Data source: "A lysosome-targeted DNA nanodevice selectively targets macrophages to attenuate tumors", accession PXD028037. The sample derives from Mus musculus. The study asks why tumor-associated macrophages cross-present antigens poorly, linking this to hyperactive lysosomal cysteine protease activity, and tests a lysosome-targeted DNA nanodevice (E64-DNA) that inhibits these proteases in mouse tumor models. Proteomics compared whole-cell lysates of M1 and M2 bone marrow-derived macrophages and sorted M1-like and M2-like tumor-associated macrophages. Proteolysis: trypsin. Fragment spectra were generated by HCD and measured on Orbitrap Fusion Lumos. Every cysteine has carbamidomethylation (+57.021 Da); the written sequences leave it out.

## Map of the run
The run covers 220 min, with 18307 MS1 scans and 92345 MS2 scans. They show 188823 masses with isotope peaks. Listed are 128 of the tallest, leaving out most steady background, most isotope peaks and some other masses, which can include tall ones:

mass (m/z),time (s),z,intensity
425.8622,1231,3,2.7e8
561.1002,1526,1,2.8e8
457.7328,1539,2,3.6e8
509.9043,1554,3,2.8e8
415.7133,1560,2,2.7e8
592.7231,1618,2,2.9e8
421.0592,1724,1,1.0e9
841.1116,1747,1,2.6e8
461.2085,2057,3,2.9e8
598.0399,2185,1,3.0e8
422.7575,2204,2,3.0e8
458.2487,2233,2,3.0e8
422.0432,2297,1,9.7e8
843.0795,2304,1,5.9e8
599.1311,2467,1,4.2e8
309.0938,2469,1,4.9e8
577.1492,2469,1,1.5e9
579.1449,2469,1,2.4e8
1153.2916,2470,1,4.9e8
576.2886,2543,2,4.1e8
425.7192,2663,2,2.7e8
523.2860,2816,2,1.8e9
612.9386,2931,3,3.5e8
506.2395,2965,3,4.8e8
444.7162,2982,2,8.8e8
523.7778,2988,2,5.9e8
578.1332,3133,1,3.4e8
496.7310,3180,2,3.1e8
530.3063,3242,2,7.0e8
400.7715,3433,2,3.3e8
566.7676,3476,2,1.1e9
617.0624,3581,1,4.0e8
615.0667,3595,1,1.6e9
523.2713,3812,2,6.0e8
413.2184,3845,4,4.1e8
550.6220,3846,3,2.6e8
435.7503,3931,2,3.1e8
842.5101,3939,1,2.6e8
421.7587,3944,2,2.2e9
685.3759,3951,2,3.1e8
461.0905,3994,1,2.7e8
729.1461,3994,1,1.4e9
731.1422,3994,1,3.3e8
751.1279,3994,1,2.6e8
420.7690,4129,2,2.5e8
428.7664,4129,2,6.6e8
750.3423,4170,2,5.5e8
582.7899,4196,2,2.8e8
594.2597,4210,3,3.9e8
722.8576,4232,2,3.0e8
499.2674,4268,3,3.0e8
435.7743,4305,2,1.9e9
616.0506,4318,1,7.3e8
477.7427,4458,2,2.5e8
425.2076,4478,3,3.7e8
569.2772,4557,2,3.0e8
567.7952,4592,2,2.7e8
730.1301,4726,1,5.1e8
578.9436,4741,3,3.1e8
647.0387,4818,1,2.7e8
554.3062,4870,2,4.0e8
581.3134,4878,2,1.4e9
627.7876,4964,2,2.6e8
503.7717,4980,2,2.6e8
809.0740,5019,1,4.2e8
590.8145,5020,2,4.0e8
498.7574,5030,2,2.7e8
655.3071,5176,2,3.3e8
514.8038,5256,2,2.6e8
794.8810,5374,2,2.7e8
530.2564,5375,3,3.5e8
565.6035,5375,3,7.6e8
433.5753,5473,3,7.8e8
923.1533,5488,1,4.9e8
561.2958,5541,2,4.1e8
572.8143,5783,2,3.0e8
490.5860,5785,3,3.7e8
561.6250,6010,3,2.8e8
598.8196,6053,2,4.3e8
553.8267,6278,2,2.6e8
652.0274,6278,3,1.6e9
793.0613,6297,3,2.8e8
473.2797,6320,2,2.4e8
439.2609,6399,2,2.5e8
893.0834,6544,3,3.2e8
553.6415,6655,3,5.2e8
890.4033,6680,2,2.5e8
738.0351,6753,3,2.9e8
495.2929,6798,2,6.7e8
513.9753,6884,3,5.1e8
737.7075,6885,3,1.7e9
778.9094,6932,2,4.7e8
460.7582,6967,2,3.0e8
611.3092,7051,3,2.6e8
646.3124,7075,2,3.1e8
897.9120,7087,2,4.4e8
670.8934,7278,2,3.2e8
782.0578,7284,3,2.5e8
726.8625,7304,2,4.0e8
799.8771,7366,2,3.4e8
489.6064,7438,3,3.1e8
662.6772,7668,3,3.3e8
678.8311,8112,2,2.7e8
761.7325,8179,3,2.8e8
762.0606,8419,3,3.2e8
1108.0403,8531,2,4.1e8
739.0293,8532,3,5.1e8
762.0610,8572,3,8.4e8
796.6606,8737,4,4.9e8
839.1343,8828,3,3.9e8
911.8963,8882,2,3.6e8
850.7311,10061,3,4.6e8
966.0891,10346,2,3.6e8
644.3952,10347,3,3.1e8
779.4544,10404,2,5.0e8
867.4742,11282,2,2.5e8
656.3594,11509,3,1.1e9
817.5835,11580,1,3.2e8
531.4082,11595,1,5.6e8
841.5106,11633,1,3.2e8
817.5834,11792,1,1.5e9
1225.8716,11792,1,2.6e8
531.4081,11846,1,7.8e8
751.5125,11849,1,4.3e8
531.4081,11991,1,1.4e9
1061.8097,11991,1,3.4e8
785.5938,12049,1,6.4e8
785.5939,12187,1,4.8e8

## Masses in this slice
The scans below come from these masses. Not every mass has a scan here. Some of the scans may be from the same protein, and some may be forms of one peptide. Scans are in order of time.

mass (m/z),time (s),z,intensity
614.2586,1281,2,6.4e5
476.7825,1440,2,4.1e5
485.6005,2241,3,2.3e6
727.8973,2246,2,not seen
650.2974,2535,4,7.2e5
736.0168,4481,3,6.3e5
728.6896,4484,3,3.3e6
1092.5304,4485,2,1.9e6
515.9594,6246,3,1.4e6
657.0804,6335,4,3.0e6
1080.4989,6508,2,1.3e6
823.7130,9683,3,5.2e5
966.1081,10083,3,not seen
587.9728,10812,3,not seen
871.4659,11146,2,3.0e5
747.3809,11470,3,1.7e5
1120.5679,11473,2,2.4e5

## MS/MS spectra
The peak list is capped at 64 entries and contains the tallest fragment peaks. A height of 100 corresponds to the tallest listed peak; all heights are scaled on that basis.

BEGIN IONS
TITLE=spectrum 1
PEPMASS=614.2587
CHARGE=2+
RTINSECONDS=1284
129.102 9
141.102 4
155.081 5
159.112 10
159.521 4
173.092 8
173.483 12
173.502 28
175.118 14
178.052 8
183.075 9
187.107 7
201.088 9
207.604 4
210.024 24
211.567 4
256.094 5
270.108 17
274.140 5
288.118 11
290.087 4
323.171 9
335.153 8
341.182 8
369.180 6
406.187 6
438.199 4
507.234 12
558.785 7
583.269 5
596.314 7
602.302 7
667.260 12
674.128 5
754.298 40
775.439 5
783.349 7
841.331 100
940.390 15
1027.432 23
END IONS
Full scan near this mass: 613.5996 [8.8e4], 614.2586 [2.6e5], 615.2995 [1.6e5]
Leading candidate: EASVSSCTACR
ID confidence: 99%
From: Rho GTPase-activating protein 22 (Arhgap22, Q8BL80)
Peak assignments: [(841.331, "y7+"), (754.298, "y6+"), (1027.432, "y9+"), (270.108, "b3-H2O+"), (940.390, "y8+"), (175.118, "y1+"), (507.234, "y4+"), (667.260, "y5+"), (288.118, "b3+"), (159.112, "internal SV-CO"), (183.075, "b2-H2O+"), (201.088, "b2+"), (173.092, "a2+"), (335.153, "y2+"), (187.107, "internal SV"), (369.180, "b4-H2O+"), (406.187, "y3+"), (274.140, "internal SVS")]

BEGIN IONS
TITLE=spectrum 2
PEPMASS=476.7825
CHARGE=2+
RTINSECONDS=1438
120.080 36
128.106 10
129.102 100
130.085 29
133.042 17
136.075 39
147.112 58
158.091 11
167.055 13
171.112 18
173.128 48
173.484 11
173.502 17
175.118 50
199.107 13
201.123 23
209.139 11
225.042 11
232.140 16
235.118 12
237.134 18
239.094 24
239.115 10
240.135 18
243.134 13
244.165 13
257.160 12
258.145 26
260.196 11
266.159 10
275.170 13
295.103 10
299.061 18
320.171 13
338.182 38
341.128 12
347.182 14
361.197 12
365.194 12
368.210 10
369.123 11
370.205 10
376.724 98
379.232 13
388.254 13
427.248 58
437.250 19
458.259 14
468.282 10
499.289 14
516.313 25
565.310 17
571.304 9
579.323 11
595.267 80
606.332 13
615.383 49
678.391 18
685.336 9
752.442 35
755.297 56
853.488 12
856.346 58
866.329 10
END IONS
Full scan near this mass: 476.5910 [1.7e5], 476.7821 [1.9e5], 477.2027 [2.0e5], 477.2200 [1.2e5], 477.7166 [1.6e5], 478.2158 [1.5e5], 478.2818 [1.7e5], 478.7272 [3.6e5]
Leading candidate: VTHVQLQK
ID confidence: 99%
From: Protein THEMIS2 (Themis2, Q91YX0)
Peak assignments: [(129.102, "y1-H2O+"), (376.724, "y6++"), (147.112, "y1+"), (427.248, "y7++"), (615.383, "y5+"), (173.128, "a2+"), (338.182, "b3+"), (752.442, "y6+"), (130.085, "y1-NH3+"), (258.145, "y2-NH3+"), (516.313, "y4+"), (201.123, "b2+"), (437.250, "b4+"), (237.134, "internal HV"), (678.391, "b6+"), (565.310, "b5+"), (499.289, "y4-NH3+"), (275.170, "y2+"), (388.254, "y3+"), (320.171, "b3-H2O+"), (257.160, "y2-H2O+"), (365.194, "internal HVQ"), (853.488, "y7+"), (209.139, "internal HV-CO"), (239.115, "internal TH"), (368.210, "y6-NH3++"), (370.205, "internal QLQ")]

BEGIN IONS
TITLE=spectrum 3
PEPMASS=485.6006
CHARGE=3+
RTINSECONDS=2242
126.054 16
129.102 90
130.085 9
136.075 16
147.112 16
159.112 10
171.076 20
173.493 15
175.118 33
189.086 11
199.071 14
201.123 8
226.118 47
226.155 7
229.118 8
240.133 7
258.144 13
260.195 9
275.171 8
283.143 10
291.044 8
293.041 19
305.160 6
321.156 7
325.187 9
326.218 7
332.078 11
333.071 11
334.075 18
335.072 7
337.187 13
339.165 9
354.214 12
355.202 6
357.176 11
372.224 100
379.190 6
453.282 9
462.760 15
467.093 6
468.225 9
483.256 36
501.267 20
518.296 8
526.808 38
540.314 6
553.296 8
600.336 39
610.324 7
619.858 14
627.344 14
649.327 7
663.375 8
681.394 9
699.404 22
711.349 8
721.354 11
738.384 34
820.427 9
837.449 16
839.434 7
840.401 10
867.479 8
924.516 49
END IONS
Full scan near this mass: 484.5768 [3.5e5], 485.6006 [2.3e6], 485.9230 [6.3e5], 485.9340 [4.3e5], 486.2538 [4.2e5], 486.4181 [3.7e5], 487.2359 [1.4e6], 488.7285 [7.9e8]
Leading candidate: ESSVKPQVVEPQK
ID confidence: 99%
From: Protein THEMIS2 (Themis2, Q91YX0)
Peak assignments: [(372.224, "y3+"), (129.102, "y1-H2O+"), (924.516, "y8+"), (226.118, "internal PQ"), (600.336, "y5+"), (526.808, "y9++"), (483.256, "y4-H2O+"), (738.384, "b7-H2O+"), (699.404, "y6+"), (501.267, "y4+"), (147.112, "y1+"), (837.449, "b8-H2O+"), (462.760, "y8++"), (199.071, "b2-H2O+"), (619.858, "y11++"), (258.144, "y2-NH3+"), (354.214, "y3-H2O+"), (189.086, "a2+"), (325.187, "internal PQV"), (130.085, "y1-NH3+"), (681.394, "y6-H2O+"), (453.282, "internal VKPQ"), (663.375, "y12++"), (275.171, "y2+"), (553.296, "internal PQVVE"), (201.123, "internal VE-CO"), (229.118, "internal VE"), (518.296, "y9-NH3++"), (610.324, "b6-H2O+"), (226.155, "internal KP"), (355.202, "y3-NH3+")]

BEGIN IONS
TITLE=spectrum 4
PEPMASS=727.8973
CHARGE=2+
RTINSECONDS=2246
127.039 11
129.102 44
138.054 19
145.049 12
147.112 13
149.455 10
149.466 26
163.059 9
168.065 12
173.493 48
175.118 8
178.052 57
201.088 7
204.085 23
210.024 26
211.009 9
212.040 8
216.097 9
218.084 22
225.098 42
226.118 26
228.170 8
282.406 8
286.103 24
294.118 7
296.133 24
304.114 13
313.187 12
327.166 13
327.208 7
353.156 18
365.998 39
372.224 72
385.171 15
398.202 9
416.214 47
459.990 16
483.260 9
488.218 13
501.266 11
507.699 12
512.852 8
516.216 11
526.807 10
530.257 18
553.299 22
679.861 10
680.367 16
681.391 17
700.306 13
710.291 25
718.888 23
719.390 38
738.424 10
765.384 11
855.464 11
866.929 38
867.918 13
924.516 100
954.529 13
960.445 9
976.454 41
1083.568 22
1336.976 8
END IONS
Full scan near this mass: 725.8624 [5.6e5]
The same neutral mass as scan 3, at another charge and at about the same time. The peaks in common include that scan's y1+, y3+, y4+, y8+ and y9++.
Leading candidate: ESSVKPQVVEPQK
ID confidence: 99%
From: Protein THEMIS2 (Themis2, Q91YX0)
Peak assignments: [(924.516, "y8+"), (372.224, "y3+"), (129.102, "y1-H2O+"), (719.390, "parent-NH3++"), (286.103, "b3-H2O+"), (718.888, "parent-H2O++"), (1083.568, "b10+"), (553.299, "internal PQVVE"), (681.391, "y6-H2O+"), (385.171, "b4-H2O+"), (304.114, "b3+"), (954.529, "b9+"), (147.112, "y1+"), (855.464, "b8+"), (501.266, "y4+"), (526.807, "y9++"), (483.260, "y4-H2O+")]

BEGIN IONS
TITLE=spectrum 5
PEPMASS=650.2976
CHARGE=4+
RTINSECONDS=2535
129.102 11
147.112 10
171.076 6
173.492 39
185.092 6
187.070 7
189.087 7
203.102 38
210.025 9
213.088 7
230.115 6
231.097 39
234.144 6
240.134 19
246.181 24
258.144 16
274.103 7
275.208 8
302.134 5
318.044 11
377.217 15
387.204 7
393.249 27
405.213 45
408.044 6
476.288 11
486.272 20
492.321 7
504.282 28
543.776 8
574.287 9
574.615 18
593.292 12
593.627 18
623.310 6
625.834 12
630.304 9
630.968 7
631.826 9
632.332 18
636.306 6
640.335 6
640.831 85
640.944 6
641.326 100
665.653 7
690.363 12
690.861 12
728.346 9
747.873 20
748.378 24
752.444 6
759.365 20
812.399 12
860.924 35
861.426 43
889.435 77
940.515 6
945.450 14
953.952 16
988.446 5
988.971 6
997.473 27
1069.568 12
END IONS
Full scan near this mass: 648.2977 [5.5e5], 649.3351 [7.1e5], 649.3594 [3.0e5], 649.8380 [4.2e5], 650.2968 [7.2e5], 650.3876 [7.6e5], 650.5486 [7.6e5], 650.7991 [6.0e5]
Leading candidate: TEADSTSEGPEDEAQRGQSTHLPR
ID confidence: 90%
From: Inverted formin-2 (Inf2, Q0GNC1)
Peak assignments: [(889.435, "y16++"), (861.426, "y15++ M+1"), (231.097, "b2+"), (203.102, "a2+"), (860.924, "y15++"), (997.473, "y18++"), (748.378, "y13++ M+1"), (747.873, "y13++"), (593.627, "y16+++ M+1"), (953.952, "y17++"), (945.450, "y17-NH3++"), (812.399, "y14++"), (690.861, "y12++ M+1"), (690.363, "y12++"), (593.292, "y16+++"), (625.834, "y11++"), (574.287, "y15+++"), (274.103, "internal ADS"), (213.088, "b2-H2O+"), (636.306, "y17+++"), (988.971, "y18-NH3++"), (302.134, "b3+")]

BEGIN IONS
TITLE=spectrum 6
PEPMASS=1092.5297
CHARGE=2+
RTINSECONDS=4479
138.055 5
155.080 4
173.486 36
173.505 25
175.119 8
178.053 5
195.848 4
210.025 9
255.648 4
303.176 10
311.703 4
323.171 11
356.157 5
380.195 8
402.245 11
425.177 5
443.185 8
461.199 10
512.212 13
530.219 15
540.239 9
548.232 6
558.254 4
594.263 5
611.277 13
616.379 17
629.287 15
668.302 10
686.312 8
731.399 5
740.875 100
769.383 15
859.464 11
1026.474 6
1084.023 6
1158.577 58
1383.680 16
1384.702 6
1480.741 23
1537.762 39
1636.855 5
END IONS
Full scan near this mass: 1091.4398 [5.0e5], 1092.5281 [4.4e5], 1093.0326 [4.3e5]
Leading candidate: SSGTGASVGPPQPSDQDTLVQR
ID confidence: 99%
From: PDZ and LIM domain protein 5 (Pdlim5, Q8CI51)
Peak assignments: [(740.875, "y13++"), (1158.577, "y10+"), (1537.762, "y14+"), (1480.741, "y13+"), (616.379, "y5+"), (1383.680, "y12+"), (769.383, "y14++"), (530.219, "b7-H2O+"), (629.287, "b8-H2O+"), (859.464, "y7+"), (323.171, "internal PPQ"), (402.245, "y3+"), (303.176, "y2+"), (461.199, "b6+"), (443.185, "b6-H2O+"), (380.195, "internal GPPQ"), (686.312, "b9-H2O+"), (175.119, "y1+"), (1084.023, "parent-NH3++"), (1026.474, "b12+"), (548.232, "b7+"), (731.399, "y6+"), (155.080, "internal GP")]

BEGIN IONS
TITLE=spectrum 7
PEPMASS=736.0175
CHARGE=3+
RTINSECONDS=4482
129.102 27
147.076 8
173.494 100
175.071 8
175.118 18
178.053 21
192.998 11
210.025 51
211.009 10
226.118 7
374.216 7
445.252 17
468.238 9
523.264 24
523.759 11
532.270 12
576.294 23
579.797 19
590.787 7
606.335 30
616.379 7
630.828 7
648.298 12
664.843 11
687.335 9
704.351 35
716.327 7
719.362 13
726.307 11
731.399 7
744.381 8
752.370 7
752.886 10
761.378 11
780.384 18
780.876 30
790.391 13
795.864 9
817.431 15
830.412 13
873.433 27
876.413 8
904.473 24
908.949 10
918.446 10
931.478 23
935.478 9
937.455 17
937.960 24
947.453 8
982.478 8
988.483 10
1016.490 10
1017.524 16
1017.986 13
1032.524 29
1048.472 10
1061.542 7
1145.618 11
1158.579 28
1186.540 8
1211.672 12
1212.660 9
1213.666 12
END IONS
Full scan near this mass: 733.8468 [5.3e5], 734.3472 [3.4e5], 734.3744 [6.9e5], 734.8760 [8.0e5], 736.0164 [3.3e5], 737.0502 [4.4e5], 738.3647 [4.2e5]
Leading candidate: no reliable match

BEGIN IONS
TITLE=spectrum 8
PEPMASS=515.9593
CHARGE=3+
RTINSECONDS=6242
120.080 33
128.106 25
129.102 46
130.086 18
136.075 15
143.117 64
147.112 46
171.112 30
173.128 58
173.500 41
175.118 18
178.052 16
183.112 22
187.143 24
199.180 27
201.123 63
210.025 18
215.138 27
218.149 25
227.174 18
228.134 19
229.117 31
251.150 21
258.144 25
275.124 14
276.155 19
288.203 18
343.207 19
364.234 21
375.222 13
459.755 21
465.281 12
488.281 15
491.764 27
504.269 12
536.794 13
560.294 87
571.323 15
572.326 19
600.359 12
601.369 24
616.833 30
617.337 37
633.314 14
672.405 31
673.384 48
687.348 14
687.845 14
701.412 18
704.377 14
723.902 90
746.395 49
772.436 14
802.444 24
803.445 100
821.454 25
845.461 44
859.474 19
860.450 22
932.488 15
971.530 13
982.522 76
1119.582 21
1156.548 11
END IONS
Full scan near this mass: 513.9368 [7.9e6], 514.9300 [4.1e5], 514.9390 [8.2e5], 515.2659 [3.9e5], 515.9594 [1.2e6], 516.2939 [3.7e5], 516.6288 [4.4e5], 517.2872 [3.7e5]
Leading candidate: VTLLHHVLEEVEK
ID confidence: 99%
From: Inverted formin-2 (Inf2, Q0GNC1)
Peak assignments: [(723.902, "y12++"), (560.294, "y9++"), (982.522, "y8+"), (201.123, "b2+"), (173.128, "a2+"), (746.395, "y6+"), (673.384, "y11++"), (129.102, "y1-H2O+"), (147.112, "y1+"), (845.461, "y7+"), (617.337, "y10++ M+1"), (229.117, "internal EV"), (616.833, "y10++"), (199.180, "internal LL-CO"), (215.138, "internal TL"), (491.764, "y8++"), (258.144, "y2-H2O+"), (187.143, "internal TL-CO"), (183.112, "b2-H2O+"), (1119.582, "y9+"), (364.234, "internal LLH"), (251.150, "internal LH"), (276.155, "y2+"), (701.412, "b6+"), (130.086, "y1-NH3+"), (227.174, "internal LL"), (275.124, "internal HH"), (633.314, "y5+"), (375.222, "y3+"), (504.269, "y4+"), (465.281, "internal TLLH")]

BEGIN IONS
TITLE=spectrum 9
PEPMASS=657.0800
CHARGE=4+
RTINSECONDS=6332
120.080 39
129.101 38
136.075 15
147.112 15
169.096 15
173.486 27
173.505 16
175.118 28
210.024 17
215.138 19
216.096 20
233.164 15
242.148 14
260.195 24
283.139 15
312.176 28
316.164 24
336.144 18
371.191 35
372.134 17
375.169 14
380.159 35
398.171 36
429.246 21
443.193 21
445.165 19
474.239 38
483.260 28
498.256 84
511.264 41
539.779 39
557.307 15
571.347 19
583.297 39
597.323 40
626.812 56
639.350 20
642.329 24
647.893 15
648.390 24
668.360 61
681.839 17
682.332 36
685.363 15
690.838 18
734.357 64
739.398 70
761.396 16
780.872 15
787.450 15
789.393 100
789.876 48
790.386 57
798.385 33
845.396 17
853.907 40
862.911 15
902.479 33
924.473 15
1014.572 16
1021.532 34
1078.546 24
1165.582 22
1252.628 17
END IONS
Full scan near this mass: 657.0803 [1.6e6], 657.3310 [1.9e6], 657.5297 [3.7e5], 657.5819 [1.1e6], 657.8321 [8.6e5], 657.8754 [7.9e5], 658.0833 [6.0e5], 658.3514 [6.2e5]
Leading candidate: MKDVPAFLQQSQSSGPGQAAVWHR
ID confidence: 99%
From: 26S proteasome non-ATPase regulatory subunit 13 (Psmd13, Q9WVJ2)
Peak assignments: [(789.393, "b7+"), (498.256, "y3+"), (739.398, "y6+"), (734.357, "y14++"), (668.360, "y5+"), (626.812, "y12++"), (789.876, "y15-NH3++"), (511.264, "y9++"), (853.907, "y16-NH3++"), (597.323, "y4+"), (120.080, "F immonium"), (539.779, "y10++"), (583.297, "y11++"), (474.239, "b4+"), (682.332, "y13-NH3++"), (1021.532, "y9+"), (902.479, "b8+"), (798.385, "y15++"), (175.118, "y1+"), (312.176, "y2+"), (1078.546, "y10+"), (642.329, "b6+"), (316.164, "internal PAF"), (1165.582, "y11+"), (429.246, "internal PAFL"), (216.096, "internal QS"), (690.838, "y13++"), (1252.628, "y12+"), (681.839, "y13-H2O++"), (761.396, "a7+"), (557.307, "internal PAFLQ"), (685.363, "internal PAFLQQ"), (169.096, "internal PA"), (283.139, "internal PGQ"), (924.473, "y8+"), (375.169, "b3+"), (242.148, "internal LQ")]

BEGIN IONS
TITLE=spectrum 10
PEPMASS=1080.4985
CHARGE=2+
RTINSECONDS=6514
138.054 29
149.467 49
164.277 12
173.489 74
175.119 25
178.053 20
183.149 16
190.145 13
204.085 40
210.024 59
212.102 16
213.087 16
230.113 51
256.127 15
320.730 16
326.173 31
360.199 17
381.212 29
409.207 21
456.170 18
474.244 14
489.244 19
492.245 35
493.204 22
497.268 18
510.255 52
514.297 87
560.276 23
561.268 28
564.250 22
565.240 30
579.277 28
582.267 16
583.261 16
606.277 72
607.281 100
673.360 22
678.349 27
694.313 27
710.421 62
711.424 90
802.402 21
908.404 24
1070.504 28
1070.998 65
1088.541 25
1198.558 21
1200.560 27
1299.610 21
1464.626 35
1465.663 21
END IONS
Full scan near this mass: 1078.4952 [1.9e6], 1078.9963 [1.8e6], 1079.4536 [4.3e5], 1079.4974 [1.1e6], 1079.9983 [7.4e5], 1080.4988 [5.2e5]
Leading candidate: (pyro)-QPTVTSVCSESAQELAEGQR
ID confidence: 98%
From: PDZ and LIM domain protein 5 (Pdlim5, Q8CI51)
Peak assignments: [(510.255, "b5+"), (1464.626, "y13+"), (492.245, "b5-H2O+"), (381.212, "a4+"), (579.277, "b6-H2O+"), (678.349, "b7-H2O+"), (1200.560, "y11-NH3+"), (1088.541, "y10+"), (175.119, "y1+"), (560.276, "y5+"), (673.360, "y6+"), (802.402, "y7+"), (409.207, "b4+"), (489.244, "y4+"), (360.199, "y3+")]

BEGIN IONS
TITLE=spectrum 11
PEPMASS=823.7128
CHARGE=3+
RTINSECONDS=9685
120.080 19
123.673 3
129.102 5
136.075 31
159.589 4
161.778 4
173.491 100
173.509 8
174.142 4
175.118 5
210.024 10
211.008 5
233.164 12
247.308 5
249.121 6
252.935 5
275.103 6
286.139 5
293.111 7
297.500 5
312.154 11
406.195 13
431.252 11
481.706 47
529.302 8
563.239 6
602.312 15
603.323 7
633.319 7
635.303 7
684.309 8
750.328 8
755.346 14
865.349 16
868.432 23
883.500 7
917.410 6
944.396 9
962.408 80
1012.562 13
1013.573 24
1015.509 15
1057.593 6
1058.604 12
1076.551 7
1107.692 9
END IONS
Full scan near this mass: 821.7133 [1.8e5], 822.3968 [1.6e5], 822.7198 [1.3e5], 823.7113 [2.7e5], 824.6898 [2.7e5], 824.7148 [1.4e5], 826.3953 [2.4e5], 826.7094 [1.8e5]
Leading candidate: DNFHGLAIFLDTYPN(deam)DETTER
ID confidence: 98%
From: Vesicular integral-membrane protein VIP36 (Lman2, Q9DBH5)
Peak assignments: [(962.408, "y8+"), (481.706, "y8++"), (136.075, "Y immonium"), (868.432, "b8+"), (120.080, "F immonium"), (865.349, "y7+"), (1015.509, "b9+"), (755.346, "b7+"), (944.396, "y8-H2O+"), (684.309, "b6+"), (750.328, "y6+"), (635.303, "y5+"), (563.239, "y9++"), (175.118, "y1+")]

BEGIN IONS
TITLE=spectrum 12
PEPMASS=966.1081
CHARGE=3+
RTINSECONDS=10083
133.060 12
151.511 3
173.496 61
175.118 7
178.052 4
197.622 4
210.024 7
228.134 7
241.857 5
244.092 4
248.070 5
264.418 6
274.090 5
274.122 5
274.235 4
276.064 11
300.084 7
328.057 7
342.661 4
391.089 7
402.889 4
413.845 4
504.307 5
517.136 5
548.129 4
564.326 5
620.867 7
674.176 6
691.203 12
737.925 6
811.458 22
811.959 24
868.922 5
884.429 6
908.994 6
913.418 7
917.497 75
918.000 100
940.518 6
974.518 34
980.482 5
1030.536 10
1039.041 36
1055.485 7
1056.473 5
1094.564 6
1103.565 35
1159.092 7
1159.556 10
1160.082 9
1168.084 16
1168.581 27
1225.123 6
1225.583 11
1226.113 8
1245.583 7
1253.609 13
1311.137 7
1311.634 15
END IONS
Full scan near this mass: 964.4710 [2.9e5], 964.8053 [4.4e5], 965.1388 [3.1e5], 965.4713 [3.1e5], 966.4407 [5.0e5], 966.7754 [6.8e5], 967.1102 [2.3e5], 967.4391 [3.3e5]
Leading candidate: DCDGNEEENPDFSFLAVGDRLEVLR
ID confidence: 99%
From: Protein THEMIS2 (Themis2, Q91YX0)
Peak assignments: [(918.000, "y16++ M+1"), (917.497, "y16++"), (1039.041, "y18++"), (1103.565, "y19++"), (974.518, "y17++"), (1168.581, "y20++ M+1"), (811.959, "y14++ M+1"), (811.458, "y14++"), (1168.084, "y20++"), (1311.634, "y23++ M+1"), (1253.609, "y22++"), (691.203, "b6+"), (276.064, "b2+"), (1159.556, "y20-NH3++"), (1030.536, "y18-NH3++"), (620.867, "y11++"), (391.089, "b3+"), (175.118, "y1+"), (1159.092, "y20-H2O++"), (1311.137, "y23++"), (228.134, "internal AVG"), (1094.564, "y19-H2O++"), (940.518, "y8-NH3+"), (737.925, "y13++"), (908.994, "y16-NH3++"), (674.176, "b6-NH3+"), (1225.123, "y21++"), (248.070, "a2+"), (564.326, "y10++"), (244.092, "internal NE")]

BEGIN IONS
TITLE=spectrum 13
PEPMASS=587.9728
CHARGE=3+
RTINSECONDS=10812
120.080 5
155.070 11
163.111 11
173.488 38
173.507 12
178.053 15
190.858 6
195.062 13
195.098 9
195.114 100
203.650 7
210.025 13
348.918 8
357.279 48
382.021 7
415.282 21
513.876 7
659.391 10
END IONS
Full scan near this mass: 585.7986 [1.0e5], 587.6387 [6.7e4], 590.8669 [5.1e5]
Leading candidate: unassigned

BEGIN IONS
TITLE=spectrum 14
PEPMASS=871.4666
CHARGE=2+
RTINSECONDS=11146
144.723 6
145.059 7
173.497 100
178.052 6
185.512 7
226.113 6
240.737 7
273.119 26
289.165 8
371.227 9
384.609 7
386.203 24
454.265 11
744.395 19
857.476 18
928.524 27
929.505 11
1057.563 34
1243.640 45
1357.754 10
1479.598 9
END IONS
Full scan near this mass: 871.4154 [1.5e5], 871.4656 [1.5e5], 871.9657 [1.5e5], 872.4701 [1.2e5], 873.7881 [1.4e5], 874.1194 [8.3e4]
Leading candidate: SGQLLWEALENLVNR
ID confidence: 99%
From: Inverted formin-2 (Inf2, Q0GNC1)
Peak assignments: [(1243.640, "y10+"), (1057.563, "y9+"), (928.524, "y8+"), (273.119, "b3+"), (386.203, "b4+"), (744.395, "y6+"), (857.476, "y7+"), (289.165, "y2+"), (145.059, "b2+")]

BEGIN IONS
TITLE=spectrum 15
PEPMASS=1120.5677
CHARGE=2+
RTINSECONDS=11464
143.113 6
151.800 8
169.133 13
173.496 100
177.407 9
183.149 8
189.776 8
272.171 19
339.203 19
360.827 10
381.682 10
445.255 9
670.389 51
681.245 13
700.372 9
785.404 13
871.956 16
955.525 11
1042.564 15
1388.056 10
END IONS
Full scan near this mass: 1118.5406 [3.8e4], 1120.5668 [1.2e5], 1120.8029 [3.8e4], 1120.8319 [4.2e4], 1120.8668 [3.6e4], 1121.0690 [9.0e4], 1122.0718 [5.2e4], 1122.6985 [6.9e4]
Leading candidate: (ac)-MEPVPLQDFVSGLDPTSLPR
ID confidence: 90%
From: Protein THEMIS2 (Themis2, Q91YX0)
Peak assignments: [(670.389, "y6+"), (272.171, "y2+"), (339.203, "internal PLQ"), (1042.564, "y10+"), (785.404, "y7+"), (955.525, "y9+"), (700.372, "internal PLQDFV")]

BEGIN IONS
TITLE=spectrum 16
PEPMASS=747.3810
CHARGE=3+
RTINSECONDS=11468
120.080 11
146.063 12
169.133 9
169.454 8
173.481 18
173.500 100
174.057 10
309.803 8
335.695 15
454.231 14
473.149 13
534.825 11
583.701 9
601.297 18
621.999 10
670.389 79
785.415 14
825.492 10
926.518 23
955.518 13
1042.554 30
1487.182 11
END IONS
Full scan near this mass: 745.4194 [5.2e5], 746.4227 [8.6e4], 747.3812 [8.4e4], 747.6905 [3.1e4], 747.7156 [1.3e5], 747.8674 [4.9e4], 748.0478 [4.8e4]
Same neutral mass as scan 15, in a different charge state and at about the same time. Recurring here: scan 15's y6+, y7+, y9+ and y10+.
Leading candidate: (ac)-MEPVPLQDFVSGLDPTSLPR
ID confidence: 90%
From: Protein THEMIS2 (Themis2, Q91YX0)
Peak assignments: [(670.389, "y6+"), (1042.554, "y10+"), (601.297, "internal PLQDF"), (335.695, "y6++"), (785.415, "y7+"), (454.231, "internal PLQD"), (955.518, "y9+"), (146.063, "a1+"), (120.080, "F immonium"), (174.057, "b1+")]

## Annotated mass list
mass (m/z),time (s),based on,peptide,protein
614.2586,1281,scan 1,EASVSSCTACR,Arhgap22
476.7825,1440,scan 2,VTHVQLQK,Themis2
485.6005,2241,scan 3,ESSVKPQVVEPQK,Themis2
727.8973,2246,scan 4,ESSVKPQVVEPQK,Themis2
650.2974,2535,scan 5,TEADSTSEGPEDEAQRGQSTHLPR,Inf2
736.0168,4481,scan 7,no label,-
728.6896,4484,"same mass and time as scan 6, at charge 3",SSGTGASVGPPQPSDQDTLVQR,Pdlim5
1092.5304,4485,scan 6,SSGTGASVGPPQPSDQDTLVQR,Pdlim5
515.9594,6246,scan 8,VTLLHHVLEEVEK,Inf2
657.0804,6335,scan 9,MKDVPAFLQQSQSSGPGQAAVWHR,Psmd13
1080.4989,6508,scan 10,(pyro)-QPTVTSVCSESAQELAEGQR,Pdlim5
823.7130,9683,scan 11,DNFHGLAIFLDTYPN(deam)DETTER,Lman2
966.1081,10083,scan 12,DCDGNEEENPDFSFLAVGDRLEVLR,Themis2
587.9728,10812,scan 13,no label,-
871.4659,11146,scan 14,SGQLLWEALENLVNR,Inf2
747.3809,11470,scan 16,(ac)-MEPVPLQDFVSGLDPTSLPR,Themis2
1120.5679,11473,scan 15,(ac)-MEPVPLQDFVSGLDPTSLPR,Themis2

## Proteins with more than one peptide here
- Scans 2, 3, 4, 12, 15 and 16: 4 peptides of Protein THEMIS2 (Themis2, Q91YX0). These scans cover residues 1-20, 52-59, 353-377 and 573-585 of its 663 residues.
- Scans 5, 8 and 14: 3 peptides of Inverted formin-2 (Inf2, Q0GNC1). These scans cover residues 307-321, 831-843 and 1168-1191 of its 1273 residues.
- Scans 6 and 10: 2 peptides of PDZ and LIM domain protein 5 (Pdlim5, Q8CI51). These scans cover residues 206-225 and 381-402 of its 591 residues.